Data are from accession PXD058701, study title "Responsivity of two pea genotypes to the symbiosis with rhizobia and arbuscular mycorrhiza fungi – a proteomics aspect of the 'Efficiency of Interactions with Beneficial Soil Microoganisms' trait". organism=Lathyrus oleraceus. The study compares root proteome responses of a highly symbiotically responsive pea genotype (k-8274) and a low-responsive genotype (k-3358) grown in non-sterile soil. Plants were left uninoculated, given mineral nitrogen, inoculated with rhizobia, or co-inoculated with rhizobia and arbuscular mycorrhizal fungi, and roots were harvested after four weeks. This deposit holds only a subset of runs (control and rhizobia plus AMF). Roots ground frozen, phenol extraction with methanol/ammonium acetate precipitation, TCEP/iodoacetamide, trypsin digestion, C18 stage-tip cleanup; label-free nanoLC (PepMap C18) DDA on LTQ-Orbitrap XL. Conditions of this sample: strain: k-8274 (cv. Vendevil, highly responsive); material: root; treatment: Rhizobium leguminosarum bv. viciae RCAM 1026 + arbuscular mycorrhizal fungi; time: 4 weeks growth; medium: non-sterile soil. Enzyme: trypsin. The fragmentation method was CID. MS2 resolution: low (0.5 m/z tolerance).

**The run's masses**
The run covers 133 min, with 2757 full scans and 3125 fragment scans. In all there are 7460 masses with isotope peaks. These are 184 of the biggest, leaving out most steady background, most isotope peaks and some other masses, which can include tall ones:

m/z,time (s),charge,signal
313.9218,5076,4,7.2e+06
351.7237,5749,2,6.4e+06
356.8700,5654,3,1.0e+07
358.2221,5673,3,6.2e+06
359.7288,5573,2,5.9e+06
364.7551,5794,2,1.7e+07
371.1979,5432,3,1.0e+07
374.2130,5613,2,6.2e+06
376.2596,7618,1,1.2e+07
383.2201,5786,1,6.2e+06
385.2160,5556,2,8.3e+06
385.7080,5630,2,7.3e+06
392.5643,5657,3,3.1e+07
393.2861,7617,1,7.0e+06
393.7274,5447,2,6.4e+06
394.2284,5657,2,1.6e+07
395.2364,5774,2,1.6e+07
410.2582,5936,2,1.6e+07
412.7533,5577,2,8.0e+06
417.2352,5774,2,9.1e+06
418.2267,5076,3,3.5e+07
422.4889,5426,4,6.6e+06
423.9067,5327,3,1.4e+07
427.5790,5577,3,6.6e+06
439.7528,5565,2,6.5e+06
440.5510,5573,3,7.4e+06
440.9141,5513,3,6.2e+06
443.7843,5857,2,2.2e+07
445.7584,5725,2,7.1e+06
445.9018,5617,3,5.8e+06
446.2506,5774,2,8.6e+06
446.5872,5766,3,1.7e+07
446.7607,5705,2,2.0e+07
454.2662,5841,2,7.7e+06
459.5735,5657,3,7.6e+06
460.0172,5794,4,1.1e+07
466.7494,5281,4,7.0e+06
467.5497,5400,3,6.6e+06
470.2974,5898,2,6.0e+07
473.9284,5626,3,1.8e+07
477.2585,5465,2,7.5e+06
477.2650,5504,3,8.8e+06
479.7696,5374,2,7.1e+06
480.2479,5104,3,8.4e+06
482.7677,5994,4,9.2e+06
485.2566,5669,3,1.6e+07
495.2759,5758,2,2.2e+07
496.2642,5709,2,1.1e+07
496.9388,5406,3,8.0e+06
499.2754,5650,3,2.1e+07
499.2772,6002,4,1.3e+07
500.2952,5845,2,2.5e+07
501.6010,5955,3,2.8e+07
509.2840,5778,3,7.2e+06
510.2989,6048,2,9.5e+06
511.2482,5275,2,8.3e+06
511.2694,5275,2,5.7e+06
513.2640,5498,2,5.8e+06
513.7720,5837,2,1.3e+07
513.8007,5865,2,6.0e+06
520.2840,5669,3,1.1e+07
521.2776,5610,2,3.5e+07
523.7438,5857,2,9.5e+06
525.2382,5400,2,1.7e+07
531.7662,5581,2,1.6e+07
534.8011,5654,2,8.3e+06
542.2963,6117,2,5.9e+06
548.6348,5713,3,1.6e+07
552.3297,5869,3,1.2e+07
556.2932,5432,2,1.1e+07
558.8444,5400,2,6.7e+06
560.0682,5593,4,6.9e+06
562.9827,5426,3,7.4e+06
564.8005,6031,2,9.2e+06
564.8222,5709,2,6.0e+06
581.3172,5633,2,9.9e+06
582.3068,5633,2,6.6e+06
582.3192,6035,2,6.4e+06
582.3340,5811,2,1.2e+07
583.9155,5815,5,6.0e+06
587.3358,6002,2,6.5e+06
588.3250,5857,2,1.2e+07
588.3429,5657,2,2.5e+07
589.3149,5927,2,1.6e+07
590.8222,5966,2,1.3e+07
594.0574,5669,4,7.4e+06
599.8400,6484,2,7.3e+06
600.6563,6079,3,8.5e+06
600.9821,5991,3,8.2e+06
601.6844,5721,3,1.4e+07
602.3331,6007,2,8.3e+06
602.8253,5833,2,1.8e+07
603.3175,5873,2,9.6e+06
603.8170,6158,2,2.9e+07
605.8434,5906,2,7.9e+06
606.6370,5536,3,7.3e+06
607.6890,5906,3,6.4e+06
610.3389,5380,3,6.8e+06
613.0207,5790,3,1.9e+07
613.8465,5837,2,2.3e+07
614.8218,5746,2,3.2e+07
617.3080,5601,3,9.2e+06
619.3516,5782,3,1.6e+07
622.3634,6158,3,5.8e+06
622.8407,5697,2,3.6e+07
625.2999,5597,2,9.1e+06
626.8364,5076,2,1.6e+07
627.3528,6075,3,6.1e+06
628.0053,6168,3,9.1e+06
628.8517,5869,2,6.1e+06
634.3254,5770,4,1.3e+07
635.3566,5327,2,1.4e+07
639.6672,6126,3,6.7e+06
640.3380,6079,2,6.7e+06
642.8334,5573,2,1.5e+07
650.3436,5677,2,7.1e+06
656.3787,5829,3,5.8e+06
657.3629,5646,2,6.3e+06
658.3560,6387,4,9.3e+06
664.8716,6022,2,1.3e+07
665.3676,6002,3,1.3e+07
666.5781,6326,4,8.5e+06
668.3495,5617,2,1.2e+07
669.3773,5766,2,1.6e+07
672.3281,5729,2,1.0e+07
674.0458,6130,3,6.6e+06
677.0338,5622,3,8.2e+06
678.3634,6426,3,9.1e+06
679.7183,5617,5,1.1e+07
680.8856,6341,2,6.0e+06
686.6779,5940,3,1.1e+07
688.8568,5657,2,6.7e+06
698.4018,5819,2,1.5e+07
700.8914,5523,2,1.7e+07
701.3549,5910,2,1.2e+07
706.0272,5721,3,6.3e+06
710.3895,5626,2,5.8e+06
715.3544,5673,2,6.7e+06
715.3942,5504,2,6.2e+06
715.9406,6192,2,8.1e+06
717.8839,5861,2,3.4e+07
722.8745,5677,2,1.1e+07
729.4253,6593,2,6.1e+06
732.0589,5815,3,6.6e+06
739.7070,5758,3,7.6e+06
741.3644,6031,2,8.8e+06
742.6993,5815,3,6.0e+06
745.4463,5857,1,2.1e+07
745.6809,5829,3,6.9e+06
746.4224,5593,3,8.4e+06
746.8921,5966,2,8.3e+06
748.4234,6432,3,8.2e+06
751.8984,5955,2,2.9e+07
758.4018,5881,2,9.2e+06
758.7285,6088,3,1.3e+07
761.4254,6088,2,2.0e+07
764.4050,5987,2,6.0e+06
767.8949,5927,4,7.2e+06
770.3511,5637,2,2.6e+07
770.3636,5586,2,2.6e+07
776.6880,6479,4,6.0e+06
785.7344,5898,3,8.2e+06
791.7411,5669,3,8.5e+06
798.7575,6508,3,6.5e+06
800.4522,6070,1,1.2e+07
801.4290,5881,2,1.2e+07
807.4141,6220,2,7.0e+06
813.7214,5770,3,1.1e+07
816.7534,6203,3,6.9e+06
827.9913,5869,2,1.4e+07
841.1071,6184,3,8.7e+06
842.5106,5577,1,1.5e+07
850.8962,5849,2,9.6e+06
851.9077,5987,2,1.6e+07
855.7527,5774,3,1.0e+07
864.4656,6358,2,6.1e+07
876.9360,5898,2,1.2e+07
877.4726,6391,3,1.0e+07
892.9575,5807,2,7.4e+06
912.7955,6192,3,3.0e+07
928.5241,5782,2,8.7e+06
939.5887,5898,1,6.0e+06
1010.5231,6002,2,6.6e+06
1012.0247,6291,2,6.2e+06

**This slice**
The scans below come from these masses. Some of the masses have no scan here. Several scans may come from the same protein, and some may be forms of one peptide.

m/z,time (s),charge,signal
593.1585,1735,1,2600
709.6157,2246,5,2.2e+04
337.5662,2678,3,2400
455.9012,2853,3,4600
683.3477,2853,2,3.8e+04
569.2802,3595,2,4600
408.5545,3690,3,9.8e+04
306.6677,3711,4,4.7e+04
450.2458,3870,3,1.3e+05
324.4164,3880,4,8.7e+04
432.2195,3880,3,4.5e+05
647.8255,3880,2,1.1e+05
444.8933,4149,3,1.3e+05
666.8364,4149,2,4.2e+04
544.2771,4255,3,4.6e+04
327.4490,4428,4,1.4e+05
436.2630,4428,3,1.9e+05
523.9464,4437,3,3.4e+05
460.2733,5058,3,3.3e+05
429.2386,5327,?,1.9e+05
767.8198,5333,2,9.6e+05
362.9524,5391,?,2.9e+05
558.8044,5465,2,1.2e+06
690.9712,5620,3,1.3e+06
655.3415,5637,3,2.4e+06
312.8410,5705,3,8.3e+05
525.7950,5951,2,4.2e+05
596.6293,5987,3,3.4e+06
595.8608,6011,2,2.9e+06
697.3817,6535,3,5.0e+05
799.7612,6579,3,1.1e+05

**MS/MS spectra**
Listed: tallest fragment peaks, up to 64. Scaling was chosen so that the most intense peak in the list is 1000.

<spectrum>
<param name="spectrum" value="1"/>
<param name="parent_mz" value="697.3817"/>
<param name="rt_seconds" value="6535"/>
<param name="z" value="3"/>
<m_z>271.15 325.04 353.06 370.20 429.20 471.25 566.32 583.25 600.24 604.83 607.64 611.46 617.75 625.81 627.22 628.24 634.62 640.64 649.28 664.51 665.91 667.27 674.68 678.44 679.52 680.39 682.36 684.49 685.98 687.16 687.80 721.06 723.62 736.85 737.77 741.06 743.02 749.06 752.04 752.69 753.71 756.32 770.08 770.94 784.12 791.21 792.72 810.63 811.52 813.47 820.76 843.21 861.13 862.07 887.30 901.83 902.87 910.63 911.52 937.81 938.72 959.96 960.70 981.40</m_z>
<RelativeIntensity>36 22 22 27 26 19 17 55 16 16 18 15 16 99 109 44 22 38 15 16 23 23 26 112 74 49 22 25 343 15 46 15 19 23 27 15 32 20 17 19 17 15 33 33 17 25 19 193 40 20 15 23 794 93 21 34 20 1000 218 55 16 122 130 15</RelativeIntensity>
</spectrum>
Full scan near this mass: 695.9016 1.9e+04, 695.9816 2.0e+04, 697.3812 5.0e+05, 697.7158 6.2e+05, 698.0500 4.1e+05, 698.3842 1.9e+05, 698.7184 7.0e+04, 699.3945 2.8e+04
Ions assigned: 736.85 y12++; 810.63 y13++; 861.13 y14++; 910.63 y15++; 959.96 y16++; 678.44 y17+++; 271.15 b3; 370.20 b4
Call: GNVVTFNELVSIWENKIK (prob. 90%)
Protein: Phenylcoumaran benzylic ether reductase Betv6 (KIW84_024590, A0A9D5BCX8)

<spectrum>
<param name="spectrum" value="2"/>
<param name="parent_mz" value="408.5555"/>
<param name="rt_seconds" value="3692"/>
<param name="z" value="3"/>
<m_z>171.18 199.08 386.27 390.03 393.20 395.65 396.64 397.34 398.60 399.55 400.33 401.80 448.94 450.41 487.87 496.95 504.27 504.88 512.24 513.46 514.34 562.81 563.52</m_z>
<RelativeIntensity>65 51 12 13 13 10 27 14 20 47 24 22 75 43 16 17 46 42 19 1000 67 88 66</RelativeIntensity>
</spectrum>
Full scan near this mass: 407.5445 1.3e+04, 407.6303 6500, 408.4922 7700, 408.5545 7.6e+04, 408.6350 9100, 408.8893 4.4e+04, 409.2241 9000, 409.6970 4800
Ions assigned: 448.94 y7++; 513.46 y8++; 562.81 y9++; 199.08 b2; 504.27 y8-H2O++; 171.18 a2
Call: VVEARDELHR (prob. 99%)
Protein: ADP-ribosylation factor (KIW84_023162, A0A9D5BBI8)

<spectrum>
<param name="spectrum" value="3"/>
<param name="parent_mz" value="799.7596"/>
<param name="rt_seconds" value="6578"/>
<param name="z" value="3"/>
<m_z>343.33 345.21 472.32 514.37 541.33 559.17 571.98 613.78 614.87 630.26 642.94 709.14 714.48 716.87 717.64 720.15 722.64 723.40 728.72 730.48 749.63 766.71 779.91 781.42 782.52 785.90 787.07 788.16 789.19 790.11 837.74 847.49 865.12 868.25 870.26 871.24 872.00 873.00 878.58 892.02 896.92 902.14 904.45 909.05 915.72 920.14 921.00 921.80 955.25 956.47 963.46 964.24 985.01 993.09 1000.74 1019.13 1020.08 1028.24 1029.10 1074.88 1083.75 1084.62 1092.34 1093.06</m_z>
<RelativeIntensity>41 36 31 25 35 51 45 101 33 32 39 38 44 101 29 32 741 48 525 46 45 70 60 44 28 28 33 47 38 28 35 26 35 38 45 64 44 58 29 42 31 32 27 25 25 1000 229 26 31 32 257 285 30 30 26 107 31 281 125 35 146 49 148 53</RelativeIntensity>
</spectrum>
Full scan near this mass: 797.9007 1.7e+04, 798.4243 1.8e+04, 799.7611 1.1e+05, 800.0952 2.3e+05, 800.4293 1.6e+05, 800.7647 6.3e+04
Ions assigned: 714.48 y6; 920.14 y17++; 613.78 y17+++; 963.46 y18++; 1028.24 y19++; 1092.34 y20++; 728.72 y20+++; 343.33 b3; 1019.13 y19-H2O++
Call: TIQESPFPANLMLALGHSMLVK (prob. 90%)
Protein: Phenylcoumaran benzylic ether reductase Betv6 (KIW84_024590, A0A9D5BCX8)

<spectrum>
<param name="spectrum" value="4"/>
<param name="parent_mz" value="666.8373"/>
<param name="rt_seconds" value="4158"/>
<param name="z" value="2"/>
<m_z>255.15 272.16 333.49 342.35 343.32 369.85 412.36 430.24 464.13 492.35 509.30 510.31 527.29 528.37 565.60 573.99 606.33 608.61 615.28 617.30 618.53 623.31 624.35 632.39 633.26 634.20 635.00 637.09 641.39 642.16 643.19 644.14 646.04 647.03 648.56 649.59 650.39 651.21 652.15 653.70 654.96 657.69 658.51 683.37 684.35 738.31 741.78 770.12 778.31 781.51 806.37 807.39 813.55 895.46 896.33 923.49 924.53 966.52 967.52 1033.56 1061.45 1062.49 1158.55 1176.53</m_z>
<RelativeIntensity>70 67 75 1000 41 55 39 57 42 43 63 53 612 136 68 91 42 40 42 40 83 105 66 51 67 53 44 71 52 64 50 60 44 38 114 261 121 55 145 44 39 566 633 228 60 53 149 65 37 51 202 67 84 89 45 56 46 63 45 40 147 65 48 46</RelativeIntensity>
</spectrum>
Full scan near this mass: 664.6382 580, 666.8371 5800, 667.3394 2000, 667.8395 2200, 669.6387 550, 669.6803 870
Ions assigned: 272.16 y2; 430.24 y4; 527.29 y5; 683.37 y6; 342.35 y6++; 492.35 y9++; 573.99 y10++; 617.30 y11++; 806.37 b7; 1061.45 b10; 1158.55 b11; 255.15 y2-NH3; 509.30 y5-H2O; 895.46 y8-NH3; 966.52 y9-NH3; 633.26 b6-NH3; 657.69 p-H2O++; 528.37 y5 M+1; 684.35 y6 M+1; 807.39 b7 M+1; 896.33 y8-NH3 M+1; 967.52 y9-NH3 M+1; 1062.49 b10 M+1
Call: VSYANDRPSAPR (prob. 99%)
Protein: Glycine-rich RNA-binding protein (KIW84_052975, P93486)

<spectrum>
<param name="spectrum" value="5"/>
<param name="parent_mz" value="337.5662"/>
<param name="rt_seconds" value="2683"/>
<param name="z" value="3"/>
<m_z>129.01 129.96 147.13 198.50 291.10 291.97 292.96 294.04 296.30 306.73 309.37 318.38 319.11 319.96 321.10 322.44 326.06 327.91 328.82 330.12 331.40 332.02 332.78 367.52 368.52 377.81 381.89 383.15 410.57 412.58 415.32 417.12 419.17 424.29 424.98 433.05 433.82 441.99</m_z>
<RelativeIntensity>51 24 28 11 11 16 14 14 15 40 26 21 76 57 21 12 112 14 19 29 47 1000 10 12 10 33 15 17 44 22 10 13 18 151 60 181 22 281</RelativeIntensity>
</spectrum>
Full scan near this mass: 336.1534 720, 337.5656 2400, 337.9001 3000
Ions assigned: 147.13 y1; 377.81 y6++; 441.99 y7++; 433.05 b7++
Call: KKRPQLLK (prob. 40%)
Protein: Long-chain-fatty-acid--CoA ligase (KIW84_025425, A0A9D5BD63), if the peptide is right

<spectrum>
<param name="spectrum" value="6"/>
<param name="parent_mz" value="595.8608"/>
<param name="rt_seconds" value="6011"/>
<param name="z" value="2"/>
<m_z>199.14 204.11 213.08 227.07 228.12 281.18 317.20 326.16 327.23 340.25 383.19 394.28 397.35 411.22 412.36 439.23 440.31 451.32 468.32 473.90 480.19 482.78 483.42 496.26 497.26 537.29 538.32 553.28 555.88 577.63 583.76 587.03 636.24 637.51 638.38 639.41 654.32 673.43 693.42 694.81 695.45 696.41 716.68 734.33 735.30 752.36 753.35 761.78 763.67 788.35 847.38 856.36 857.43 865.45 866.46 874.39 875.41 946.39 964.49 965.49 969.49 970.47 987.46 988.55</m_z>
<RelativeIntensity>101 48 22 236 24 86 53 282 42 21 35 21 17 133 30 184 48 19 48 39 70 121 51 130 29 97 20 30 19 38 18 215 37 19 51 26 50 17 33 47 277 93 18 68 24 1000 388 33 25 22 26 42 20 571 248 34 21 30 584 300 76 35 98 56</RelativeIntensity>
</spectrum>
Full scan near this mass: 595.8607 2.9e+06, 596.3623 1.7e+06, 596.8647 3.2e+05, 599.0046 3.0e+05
Ions assigned: 204.11 y2; 317.20 y3; 480.19 y4; 537.29 y5; 638.38 y6; 695.45 y7; 752.36 y8; 865.45 y9; 964.49 y10; 482.78 y10++; 227.07 b2; 326.16 b3; 439.23 b4; 496.26 b5; 553.28 b6; 654.32 b7; 874.39 b9; 987.46 b10; 734.33 y8-H2O; 847.38 y9-H2O; 946.39 y10-H2O; 693.42 b8-H2O; 856.36 b9-H2O; 969.49 b10-H2O; 199.14 a2; 411.22 a4; 468.32 a5; 587.03 p-H2O++; 440.31 b4 M+1; 497.26 b5 M+1; 538.32 y5 M+1; 639.41 y6 M+1; 696.41 y7 M+1; 753.35 y8 M+1; 866.46 y9 M+1; 875.41 b9 M+1; 965.49 y10 M+1; 970.47 b10-H2O M+1; 988.55 b10 M+1
Call: ILVLGGTGYLGK (prob. 99%)
Protein: Phenylcoumaran benzylic ether reductase Betv6 (KIW84_024590, A0A9D5BCX8)

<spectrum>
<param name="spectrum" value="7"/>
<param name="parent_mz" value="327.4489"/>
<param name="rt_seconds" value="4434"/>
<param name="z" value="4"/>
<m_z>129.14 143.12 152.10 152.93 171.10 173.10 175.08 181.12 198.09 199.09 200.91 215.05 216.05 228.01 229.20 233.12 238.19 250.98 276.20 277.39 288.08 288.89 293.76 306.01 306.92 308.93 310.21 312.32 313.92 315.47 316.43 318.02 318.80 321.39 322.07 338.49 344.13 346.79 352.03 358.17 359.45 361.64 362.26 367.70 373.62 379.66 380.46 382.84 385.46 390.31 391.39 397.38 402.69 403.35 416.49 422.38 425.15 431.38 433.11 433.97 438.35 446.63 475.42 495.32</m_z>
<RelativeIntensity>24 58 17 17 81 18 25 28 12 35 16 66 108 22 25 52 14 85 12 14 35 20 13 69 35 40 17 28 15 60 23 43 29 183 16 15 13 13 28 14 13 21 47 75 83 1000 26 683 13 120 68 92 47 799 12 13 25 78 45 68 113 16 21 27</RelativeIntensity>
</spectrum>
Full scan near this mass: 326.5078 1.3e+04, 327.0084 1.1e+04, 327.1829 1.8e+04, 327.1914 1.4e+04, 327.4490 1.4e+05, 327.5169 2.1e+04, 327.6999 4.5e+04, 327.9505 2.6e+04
Ions assigned: 362.26 y3; 475.42 y4; 382.84 y7++; 379.66 y10+++; 403.35 y11+++; 171.10 b2; 143.12 a2; 373.62 y7-H2O++ or y10-H2O+++
Call: VAFKPTSTISKK (prob. 95%)
Protein: Chorismate synthase (KIW84_064972, A0A9D5A8Z2)

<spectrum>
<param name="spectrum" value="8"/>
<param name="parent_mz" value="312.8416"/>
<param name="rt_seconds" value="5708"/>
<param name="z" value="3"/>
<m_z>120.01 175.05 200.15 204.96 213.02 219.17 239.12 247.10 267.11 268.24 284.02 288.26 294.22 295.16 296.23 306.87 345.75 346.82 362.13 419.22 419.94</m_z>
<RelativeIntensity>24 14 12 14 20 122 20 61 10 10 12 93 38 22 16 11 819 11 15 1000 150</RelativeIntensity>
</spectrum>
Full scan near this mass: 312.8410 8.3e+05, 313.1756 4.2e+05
Ions assigned: 288.26 y4++; 345.75 y5++; 419.22 y6++; 219.17 a2; 120.01 immonium F
Call: VFDMLRR (prob. 98%)
Protein: RNA helicase (KIW84_013648, Q8H1A5)

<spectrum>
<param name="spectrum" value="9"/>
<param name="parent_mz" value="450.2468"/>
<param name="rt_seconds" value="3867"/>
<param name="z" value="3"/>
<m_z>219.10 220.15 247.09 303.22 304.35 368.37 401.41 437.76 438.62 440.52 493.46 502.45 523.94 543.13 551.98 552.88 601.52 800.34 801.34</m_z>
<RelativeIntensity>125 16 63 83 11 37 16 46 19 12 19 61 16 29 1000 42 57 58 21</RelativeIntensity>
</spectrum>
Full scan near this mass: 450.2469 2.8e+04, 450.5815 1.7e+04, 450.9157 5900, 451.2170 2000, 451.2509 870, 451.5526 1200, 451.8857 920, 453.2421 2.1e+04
Ions assigned: 303.22 y2; 437.76 y7++; 502.45 y8++; 551.98 y9++; 368.37 y9+++; 601.52 y10++; 247.09 b2; 219.10 a2
Call: FVVEKAEQDKR (prob. 99%)
Protein: Prohibitin (KIW84_073807, A0A9D4VPM9)

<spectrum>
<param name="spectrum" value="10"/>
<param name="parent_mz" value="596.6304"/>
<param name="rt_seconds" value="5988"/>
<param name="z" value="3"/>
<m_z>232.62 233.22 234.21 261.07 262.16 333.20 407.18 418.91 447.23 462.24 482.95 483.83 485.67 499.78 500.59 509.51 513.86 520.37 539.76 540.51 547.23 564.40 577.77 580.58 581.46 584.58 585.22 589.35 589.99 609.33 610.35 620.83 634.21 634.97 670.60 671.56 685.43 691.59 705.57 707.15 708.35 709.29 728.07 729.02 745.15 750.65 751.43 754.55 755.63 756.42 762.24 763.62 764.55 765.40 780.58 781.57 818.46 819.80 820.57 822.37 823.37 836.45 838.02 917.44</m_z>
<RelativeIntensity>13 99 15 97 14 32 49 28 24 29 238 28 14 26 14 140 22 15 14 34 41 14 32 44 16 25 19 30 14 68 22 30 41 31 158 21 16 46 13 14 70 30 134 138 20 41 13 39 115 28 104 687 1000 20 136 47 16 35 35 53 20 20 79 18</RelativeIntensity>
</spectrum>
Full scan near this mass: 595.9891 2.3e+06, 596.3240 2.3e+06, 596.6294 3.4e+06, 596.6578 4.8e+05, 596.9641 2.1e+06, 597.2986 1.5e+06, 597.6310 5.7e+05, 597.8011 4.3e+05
Ions assigned: no assignments
Call: none found

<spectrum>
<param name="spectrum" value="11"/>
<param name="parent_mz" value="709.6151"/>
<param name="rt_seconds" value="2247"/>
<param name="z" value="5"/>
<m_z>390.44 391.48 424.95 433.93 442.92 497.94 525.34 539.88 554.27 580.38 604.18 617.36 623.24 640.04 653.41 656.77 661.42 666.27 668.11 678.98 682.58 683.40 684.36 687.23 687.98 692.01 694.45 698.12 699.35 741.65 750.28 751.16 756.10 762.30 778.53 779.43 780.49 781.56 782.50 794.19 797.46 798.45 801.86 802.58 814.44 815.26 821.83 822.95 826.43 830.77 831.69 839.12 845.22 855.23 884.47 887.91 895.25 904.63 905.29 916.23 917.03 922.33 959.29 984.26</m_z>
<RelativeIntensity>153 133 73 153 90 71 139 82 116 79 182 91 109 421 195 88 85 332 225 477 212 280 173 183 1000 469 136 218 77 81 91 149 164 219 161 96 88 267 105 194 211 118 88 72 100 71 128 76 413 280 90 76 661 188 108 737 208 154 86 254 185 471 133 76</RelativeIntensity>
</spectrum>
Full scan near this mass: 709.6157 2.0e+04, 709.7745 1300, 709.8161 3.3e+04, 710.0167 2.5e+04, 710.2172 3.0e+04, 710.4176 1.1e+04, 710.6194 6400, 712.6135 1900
Ions assigned: no assignments
Call: none found

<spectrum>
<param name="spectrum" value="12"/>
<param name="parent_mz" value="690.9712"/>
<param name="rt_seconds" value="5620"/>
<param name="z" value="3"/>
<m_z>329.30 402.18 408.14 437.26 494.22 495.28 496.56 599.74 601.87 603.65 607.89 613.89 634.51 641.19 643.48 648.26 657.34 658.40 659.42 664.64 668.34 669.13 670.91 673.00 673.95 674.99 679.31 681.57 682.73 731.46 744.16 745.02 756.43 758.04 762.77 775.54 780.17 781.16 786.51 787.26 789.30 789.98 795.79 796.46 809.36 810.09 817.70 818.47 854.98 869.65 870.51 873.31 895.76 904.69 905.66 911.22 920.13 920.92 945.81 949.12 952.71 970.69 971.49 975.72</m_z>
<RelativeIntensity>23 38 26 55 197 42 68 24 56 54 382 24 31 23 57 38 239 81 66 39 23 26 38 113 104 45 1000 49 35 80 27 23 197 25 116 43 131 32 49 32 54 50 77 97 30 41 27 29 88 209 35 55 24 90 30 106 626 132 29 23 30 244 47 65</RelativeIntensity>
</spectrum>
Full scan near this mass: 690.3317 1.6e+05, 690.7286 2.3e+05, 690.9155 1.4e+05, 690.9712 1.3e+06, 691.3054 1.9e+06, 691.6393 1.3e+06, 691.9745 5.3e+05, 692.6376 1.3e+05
Ions assigned: 494.22 y4; 657.34 y5; 786.51 y6; 873.31 y7; 731.46 y12++; 869.65 y14++; 920.13 y15++; 970.69 y16++; 607.89 y15-H2O+++; 495.28 y4 M+1; 658.40 y5 M+1
Call: MTTFEDSEKESEYGYVR (prob. 99%)
Protein: V-type proton ATPase catalytic subunit A (KIW84_076861, A0A9D4VYX9)

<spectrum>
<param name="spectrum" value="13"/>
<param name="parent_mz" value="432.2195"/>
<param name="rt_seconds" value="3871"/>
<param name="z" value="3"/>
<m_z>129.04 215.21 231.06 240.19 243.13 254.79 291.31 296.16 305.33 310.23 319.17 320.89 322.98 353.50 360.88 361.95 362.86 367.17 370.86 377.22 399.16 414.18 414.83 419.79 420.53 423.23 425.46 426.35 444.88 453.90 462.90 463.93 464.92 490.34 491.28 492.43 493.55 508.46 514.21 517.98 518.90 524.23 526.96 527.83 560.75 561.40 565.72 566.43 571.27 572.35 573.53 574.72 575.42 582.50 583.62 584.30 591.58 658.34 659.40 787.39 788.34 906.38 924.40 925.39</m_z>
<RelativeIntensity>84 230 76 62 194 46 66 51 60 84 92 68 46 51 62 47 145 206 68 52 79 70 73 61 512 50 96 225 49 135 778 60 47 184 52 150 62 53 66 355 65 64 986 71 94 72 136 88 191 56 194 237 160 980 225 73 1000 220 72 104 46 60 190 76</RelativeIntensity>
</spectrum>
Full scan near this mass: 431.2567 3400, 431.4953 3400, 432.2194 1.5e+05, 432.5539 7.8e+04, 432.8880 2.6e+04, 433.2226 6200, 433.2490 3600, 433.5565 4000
Ions assigned: 367.17 y3; 514.21 y4; 571.27 y5; 658.34 y6; 787.39 y7; 924.40 y8; 462.90 y8++; 526.96 y9++; 591.58 y10++; 243.13 b2; 319.17 b5++; 362.86 b6++; 574.72 b10++; 129.04 y1-H2O; 906.38 y8-H2O; 453.90 y8-H2O++; 517.98 y9-H2O++; 582.50 y10-H2O++; 490.34 b4-H2O; 565.72 b10-H2O++; 215.21 a2; 426.35 p-H2O+++; 572.35 y5 M+1; 659.40 y6 M+1; 788.34 y7 M+1; 925.39 y8 M+1
Call: IEKHESGFGYK (prob. 99%)
Protein: Kunitz-type trypsin inhibitor-like 2 protein (PIP20-2, O82711) (or a close relative)

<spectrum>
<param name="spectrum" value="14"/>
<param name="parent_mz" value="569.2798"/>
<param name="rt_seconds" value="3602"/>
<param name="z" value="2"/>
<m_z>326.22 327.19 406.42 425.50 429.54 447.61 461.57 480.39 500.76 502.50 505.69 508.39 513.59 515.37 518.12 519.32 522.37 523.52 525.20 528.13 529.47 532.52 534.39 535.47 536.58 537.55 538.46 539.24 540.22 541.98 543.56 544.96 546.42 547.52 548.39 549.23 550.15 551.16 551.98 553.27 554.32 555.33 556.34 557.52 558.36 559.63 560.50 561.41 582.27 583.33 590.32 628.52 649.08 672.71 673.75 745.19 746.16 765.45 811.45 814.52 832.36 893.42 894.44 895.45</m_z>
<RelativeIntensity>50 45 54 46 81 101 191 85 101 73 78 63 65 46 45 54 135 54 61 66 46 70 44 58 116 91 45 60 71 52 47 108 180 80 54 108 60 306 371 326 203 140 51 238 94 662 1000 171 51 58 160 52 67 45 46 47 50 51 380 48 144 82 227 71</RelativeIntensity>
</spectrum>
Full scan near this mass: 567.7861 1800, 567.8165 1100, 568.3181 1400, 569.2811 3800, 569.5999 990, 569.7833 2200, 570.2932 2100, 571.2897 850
Ions assigned: no assignments
Call: no confident match

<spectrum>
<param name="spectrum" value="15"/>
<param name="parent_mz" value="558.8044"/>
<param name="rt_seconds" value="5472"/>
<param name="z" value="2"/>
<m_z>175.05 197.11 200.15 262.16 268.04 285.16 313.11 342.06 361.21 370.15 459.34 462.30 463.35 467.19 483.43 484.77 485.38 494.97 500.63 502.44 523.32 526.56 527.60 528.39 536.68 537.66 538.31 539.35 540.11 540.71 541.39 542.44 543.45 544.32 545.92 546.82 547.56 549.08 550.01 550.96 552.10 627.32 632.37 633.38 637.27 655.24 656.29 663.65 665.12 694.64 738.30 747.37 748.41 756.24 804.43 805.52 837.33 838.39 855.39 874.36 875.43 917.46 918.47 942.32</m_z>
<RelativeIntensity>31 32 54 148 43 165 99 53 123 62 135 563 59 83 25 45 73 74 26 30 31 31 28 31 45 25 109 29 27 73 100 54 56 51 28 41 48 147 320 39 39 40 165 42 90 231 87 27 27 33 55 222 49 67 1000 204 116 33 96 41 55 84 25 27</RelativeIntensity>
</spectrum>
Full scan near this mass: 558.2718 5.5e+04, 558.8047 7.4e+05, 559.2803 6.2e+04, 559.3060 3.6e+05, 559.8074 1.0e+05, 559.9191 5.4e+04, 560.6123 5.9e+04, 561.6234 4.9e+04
Ions assigned: 175.05 y1; 262.16 y2; 361.21 y3; 462.30 y4; 632.37 y6; 747.37 y7; 804.43 y8; 917.46 y9; 459.34 y9++; 200.15 b3; 313.11 b4; 370.15 b5; 655.24 b8; 855.39 b10; 467.19 b6-H2O; 538.31 b7-H2O; 637.27 b8-H2O; 738.30 b9-H2O; 837.33 b10-H2O; 285.16 a4; 627.32 a8; 550.01 p-H2O++; 463.35 y4 M+1; 539.35 b7-H2O M+1; 633.38 y6 M+1; 656.29 b8 M+1; 748.41 y7 M+1; 805.52 y8 M+1; 838.39 b10-H2O M+1; 918.47 y9 M+1
Call: AGALGDAVTVSR (prob. 99%)
Protein: Large ribosomal subunit protein eL22 (KIW84_064087, A0A9D4W9C9)

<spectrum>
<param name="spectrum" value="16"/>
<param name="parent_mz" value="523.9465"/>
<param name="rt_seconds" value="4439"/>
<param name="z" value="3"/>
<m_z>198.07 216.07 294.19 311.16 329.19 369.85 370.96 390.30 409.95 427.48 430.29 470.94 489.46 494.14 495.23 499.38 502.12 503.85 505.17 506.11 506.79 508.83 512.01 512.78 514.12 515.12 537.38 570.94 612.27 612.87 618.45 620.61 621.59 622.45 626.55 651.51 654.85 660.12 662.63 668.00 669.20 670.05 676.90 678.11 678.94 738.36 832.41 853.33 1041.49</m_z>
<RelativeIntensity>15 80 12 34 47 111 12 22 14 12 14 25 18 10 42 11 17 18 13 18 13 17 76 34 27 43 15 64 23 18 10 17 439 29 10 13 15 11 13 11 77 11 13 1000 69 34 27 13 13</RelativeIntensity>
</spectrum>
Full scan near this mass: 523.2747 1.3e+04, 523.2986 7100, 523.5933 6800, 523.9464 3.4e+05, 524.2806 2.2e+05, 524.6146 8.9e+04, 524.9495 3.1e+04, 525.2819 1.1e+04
Ions assigned: 390.30 y3; 738.36 y6; 369.85 y6++; 470.94 y8++; 1041.49 y9; 570.94 y10++; 621.59 y11++; 678.11 y12++; 495.23 y13+++; 216.07 b2; 329.19 b3; 832.41 b8; 311.16 b3-H2O
Call: SKITVTSDSNFSKR (prob. 99%)
Protein: Large ribosomal subunit protein eL22 (KIW84_064087, A0A9D4W9C9)

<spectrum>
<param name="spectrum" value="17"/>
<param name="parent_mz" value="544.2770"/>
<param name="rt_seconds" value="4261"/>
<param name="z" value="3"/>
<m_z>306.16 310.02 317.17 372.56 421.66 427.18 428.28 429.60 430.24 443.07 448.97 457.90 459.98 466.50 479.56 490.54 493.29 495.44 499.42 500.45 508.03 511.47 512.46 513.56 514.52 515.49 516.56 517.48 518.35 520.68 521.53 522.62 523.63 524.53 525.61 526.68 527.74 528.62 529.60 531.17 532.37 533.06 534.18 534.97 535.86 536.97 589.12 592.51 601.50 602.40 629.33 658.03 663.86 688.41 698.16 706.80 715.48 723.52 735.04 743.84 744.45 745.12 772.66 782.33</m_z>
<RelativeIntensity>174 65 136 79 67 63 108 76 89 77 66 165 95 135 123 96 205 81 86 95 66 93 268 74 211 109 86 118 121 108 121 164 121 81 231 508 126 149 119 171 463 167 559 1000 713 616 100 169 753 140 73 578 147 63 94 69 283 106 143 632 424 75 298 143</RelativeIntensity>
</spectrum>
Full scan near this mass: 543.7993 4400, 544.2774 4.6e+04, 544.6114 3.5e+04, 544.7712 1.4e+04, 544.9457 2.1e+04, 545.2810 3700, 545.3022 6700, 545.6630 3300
Ions assigned: 457.90 y8++; 493.29 y9++; 658.03 y12++; 715.48 y13++; 743.84 y14++; 772.66 y15++; 317.17 b4; 430.24 b5; 601.50 y11++ or y5
Call: SGGDLESAQGKNQALR (prob. 99%)
Protein: ATP citrate synthase (KIW84_014433, A0A9D5BMQ5)

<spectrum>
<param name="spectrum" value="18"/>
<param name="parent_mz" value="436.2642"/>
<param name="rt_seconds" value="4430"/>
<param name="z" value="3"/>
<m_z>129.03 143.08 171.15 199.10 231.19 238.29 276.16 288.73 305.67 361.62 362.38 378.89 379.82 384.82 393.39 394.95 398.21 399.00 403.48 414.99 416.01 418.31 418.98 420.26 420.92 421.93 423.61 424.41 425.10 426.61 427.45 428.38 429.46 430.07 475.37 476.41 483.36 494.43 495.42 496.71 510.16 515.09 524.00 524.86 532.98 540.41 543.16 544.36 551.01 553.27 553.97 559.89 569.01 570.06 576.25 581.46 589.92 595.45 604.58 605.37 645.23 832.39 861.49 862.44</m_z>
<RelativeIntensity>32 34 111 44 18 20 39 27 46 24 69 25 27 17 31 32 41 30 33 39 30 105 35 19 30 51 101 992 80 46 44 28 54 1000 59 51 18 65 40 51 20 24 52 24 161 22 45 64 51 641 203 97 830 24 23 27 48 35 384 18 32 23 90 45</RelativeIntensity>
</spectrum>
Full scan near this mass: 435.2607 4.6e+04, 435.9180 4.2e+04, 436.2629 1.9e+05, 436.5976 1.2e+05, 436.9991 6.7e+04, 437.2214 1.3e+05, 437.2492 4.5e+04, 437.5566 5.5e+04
Same neutral mass as scan 7, in a different charge state and at about the same time. The peaks in common include scan 7's b2, y3 and y4.
Ions assigned: 362.38 y3; 475.37 y4; 861.49 y8; 569.01 y10++; 604.58 y11++; 171.15 b2; 832.39 b8; 559.89 y10-H2O++; 418.31 a4; 862.44 y8 M+1
Call: VAFKPTSTISKK (prob. 90%)
Protein: Chorismate synthase (KIW84_064972, A0A9D5A8Z2)

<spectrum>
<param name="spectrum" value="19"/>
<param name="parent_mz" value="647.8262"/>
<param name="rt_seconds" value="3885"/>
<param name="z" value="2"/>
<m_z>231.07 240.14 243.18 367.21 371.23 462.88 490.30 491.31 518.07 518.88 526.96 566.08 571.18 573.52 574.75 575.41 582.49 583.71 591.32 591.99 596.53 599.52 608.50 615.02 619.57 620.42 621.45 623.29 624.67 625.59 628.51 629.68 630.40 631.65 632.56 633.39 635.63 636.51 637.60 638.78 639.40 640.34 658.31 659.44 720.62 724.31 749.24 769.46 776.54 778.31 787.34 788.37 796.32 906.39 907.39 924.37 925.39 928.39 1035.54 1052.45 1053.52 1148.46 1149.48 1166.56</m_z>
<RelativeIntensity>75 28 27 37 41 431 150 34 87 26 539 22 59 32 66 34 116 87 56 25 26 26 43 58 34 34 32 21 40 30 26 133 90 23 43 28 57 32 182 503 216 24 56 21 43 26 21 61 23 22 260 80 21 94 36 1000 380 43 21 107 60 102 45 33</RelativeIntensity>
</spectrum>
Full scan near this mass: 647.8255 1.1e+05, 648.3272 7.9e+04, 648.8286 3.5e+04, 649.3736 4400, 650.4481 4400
Same neutral mass as scan 13, at another charge and at about the same time. The peaks in common include scan 13's y3, y5, y6, y7, y8, y8++, y9++ and y10++.
Ions assigned: 367.21 y3; 571.18 y5; 658.31 y6; 787.34 y7; 924.37 y8; 462.88 y8++; 1052.45 y9; 526.96 y9++; 591.32 y10++; 243.18 b2; 371.23 b3; 724.31 b6; 928.39 b8; 1148.46 b10; 906.39 y8-H2O; 582.49 y10-H2O++; 490.30 b4-H2O; 638.78 p-H2O++; 659.44 y6 M+1; 788.37 y7 M+1; 925.39 y8 M+1; 1053.52 y9 M+1; 1149.48 b10 M+1
Call: IEKHESGFGYK (prob. 99%)
Protein: Kunitz-type trypsin inhibitor-like 2 protein (PIP20-2, O82711) (or a close relative)

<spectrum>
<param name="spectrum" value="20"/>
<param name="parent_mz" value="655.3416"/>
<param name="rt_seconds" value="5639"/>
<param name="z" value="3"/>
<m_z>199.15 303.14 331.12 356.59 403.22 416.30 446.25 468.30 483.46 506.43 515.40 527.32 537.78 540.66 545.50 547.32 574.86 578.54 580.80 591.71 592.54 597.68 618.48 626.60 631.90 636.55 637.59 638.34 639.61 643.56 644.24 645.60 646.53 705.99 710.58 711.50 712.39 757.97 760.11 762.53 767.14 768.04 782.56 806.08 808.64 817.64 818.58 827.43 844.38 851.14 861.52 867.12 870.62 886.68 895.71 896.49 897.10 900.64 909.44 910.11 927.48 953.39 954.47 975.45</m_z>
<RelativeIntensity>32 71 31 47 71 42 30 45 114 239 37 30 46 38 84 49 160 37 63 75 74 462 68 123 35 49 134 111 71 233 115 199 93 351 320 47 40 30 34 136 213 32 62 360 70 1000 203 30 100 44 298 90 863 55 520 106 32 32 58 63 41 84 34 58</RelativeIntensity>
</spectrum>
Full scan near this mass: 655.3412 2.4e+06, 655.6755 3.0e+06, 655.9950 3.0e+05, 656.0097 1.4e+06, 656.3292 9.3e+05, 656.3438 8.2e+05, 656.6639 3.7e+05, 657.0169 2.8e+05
Ions assigned: 446.25 y4; 827.43 y7; 506.43 y9++; 710.58 y13++; 767.14 y14++; 817.64 y15++; 867.12 y16++; 895.71 y17++; 597.68 y17+++; 331.12 b4; 644.24 b7; 953.39 b10; 909.44 b18++; 545.50 y15+++ or b6; 626.60 b13++ or y18+++; 954.47 b10 M+1
Call: SSGVTLVHGDLADHESLVK (prob. 99%)
Protein: Phenylcoumaran benzylic ether reductase Betv6 (KIW84_024590, A0A9D5BCX8)

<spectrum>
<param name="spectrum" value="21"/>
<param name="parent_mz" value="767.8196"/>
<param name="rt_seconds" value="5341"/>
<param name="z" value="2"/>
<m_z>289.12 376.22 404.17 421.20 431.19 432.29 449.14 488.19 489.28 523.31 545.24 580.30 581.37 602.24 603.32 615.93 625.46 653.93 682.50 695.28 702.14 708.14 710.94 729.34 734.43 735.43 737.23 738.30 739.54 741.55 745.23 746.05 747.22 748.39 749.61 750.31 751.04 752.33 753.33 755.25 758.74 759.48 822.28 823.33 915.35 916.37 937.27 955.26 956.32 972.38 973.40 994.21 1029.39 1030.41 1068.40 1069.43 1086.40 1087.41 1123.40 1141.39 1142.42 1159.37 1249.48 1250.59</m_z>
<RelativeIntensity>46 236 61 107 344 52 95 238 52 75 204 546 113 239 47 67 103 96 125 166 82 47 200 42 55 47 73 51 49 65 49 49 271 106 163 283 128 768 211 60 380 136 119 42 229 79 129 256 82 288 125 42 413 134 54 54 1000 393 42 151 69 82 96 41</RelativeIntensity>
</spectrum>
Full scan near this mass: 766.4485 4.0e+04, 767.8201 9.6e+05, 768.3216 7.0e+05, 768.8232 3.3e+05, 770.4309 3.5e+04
Ions assigned: 289.12 y2; 376.22 y3; 523.31 y4; 580.30 y5; 695.28 y6; 752.33 y7; 915.35 y8; 972.38 y9; 1029.39 y10; 1086.40 y11; 1249.48 y12; 625.46 y12++; 653.93 y13++; 682.50 y14++; 710.94 y15++; 449.14 b6; 955.26 b12; 1159.37 b14; 734.43 y7-H2O; 1068.40 y11-H2O; 431.19 b6-H2O; 488.19 b7-H2O; 545.24 b8-H2O; 602.24 b9-H2O; 822.28 b11-H2O; 937.27 b12-H2O; 1141.39 b14-H2O; 421.20 a6; 755.25 a10; 758.74 p-H2O++; 432.29 b6-H2O M+1; 489.28 b7-H2O M+1; 581.37 y5 M+1; 603.32 b9-H2O M+1; 753.33 y7 M+1; 823.33 b11-H2O M+1; 916.37 y8 M+1; 956.32 b12 M+1; 973.40 y9 M+1; 1030.41 y10 M+1; 1087.41 y11 M+1; 1250.59 y12 M+1
Call: GGGGGYGGGYGDGFSNR (prob. 99%)
Protein: Glycine-rich RNA-binding protein (KIW84_052975, P93486)

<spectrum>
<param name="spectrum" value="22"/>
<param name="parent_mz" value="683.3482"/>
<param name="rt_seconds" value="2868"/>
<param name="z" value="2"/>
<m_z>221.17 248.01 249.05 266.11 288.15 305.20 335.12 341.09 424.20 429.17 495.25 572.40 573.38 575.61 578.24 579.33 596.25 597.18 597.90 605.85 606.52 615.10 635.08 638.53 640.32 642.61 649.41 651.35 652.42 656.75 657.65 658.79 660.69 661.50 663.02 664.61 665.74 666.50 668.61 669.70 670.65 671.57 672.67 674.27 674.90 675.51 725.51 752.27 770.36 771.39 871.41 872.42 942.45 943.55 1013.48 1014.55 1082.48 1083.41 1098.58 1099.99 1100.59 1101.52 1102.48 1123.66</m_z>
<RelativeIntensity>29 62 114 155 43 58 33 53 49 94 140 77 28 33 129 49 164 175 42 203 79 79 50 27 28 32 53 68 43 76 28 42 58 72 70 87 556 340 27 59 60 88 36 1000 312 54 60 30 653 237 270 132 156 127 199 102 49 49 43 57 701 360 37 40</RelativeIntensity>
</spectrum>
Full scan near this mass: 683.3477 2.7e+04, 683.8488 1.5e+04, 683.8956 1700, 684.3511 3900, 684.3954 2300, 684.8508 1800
Ions assigned: 572.40 y6; 770.36 y8; 871.41 y9; 942.45 y10; 1013.48 y11; 1100.59 y12; 266.11 b2; 424.20 b4; 495.25 b5; 596.25 b6; 752.27 y8-H2O; 1082.48 y12-H2O; 605.85 y13-H2O++; 248.01 b2-H2O; 249.05 b2-NH3; 335.12 b3-H2O; 578.24 b6-H2O; 674.27 p-H2O++; 573.38 y6 M+1; 771.39 y8 M+1; 872.42 y9 M+1; 1014.55 y11 M+1; 1101.52 y12 M+1
Call: HQSAATPTPTAGAR (prob. 99%)
Protein: Universal stress protein phos34 (KIW84_044052, A0A9D5ASI6)

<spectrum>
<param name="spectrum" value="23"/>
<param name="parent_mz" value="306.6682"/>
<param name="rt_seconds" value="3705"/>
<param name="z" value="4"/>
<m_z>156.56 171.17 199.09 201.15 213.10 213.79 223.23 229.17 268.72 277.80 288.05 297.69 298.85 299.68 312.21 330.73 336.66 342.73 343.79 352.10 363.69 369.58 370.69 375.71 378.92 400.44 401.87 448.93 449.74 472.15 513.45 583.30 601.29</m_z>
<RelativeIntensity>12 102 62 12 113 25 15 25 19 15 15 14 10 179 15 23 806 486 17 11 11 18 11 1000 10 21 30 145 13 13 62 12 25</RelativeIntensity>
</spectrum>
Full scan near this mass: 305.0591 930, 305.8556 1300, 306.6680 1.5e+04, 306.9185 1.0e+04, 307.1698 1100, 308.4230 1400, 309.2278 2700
The same neutral mass as scan 2, at another charge and at about the same time. Shared peaks include that scan's b2, y7++ and y8++.
Ions assigned: 213.10 y3++; 448.93 y7++; 299.68 y7+++; 513.45 y8++; 342.73 y8+++; 375.71 y9+++; 199.09 b2; 400.44 b7++; 336.66 y8-H2O+++; 171.17 a2
Call: VVEARDELHR (prob. 99%)
Protein: ADP-ribosylation factor (KIW84_023162, A0A9D5BBI8)

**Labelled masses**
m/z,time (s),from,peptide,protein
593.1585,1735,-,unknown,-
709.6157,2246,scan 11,unknown,-
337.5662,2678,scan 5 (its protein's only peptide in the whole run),KKRPQLLK (only a guess),"Long-chain-fatty-acid--CoA ligase (A0A9D5BD63), if the peptide is right (rests on one peptide)"
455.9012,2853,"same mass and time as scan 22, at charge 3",HQSAATPTPTAGAR,Universal stress protein phos34 (A0A9D5ASI6)
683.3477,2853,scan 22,HQSAATPTPTAGAR,Universal stress protein phos34 (A0A9D5ASI6)
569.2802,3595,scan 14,unknown,-
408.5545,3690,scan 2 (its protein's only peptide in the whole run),VVEARDELHR,ADP-ribosylation factor (A0A9D5BBI8) (rests on one peptide)
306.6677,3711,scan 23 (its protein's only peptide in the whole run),VVEARDELHR,ADP-ribosylation factor (A0A9D5BBI8) (rests on one peptide)
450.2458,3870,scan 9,FVVEKAEQDKR,Prohibitin (A0A9D4VPM9)
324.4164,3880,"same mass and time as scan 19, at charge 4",IEKHESGFGYK,PIP20-2 (or a close relative)
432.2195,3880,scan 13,IEKHESGFGYK,PIP20-2 (or a close relative)
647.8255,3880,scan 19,IEKHESGFGYK,PIP20-2 (or a close relative)
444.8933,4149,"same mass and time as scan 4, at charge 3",VSYANDRPSAPR,Glycine-rich RNA-binding protein (P93486)
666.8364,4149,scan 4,VSYANDRPSAPR,Glycine-rich RNA-binding protein (P93486)
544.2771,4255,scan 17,SGGDLESAQGKNQALR,ATP citrate synthase (A0A9D5BMQ5)
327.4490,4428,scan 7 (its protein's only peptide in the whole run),VAFKPTSTISKK,Chorismate synthase (A0A9D5A8Z2) (rests on one peptide)
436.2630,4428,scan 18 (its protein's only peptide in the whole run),VAFKPTSTISKK,Chorismate synthase (A0A9D5A8Z2) (rests on one peptide)
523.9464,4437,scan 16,SKITVTSDSNFSKR,Large ribosomal subunit protein eL22 (A0A9D4W9C9)
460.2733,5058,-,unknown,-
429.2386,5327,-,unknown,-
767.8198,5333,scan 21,GGGGGYGGGYGDGFSNR,Glycine-rich RNA-binding protein (P93486)
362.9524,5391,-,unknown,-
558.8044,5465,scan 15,AGALGDAVTVSR,Large ribosomal subunit protein eL22 (A0A9D4W9C9)
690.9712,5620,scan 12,MTTFEDSEKESEYGYVR,V-type proton ATPase catalytic subunit A (A0A9D4VYX9)
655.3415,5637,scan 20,SSGVTLVHGDLADHESLVK,Phenylcoumaran benzylic ether reductase Betv6 (A0A9D5BCX8)
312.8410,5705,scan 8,VFDMLRR,RNA helicase (Q8H1A5)
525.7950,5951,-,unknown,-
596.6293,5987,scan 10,unknown,-
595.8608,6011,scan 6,ILVLGGTGYLGK,Phenylcoumaran benzylic ether reductase Betv6 (A0A9D5BCX8)
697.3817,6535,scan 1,GNVVTFNELVSIWENKIK,Phenylcoumaran benzylic ether reductase Betv6 (A0A9D5BCX8)
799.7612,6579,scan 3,TIQESPFPANLMLALGHSMLVK,Phenylcoumaran benzylic ether reductase Betv6 (A0A9D5BCX8)

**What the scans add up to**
- Scans 1, 3, 6 and 20: 4 peptides of Phenylcoumaran benzylic ether reductase Betv6 (KIW84_024590, A0A9D5BCX8). These scans cover residues 7-18, 54-72, 218-235 and 251-272 of its 308 residues.
- Scans 4 and 21: 2 peptides of Glycine-rich RNA-binding protein (KIW84_052975, P93486). These scans cover residues 109-137 of its 146 residues.
- Scans 15 and 16: 2 peptides of Large ribosomal subunit protein eL22 (KIW84_064087, A0A9D4W9C9). These scans cover residues 51-62 and 65-78 of its 125 residues.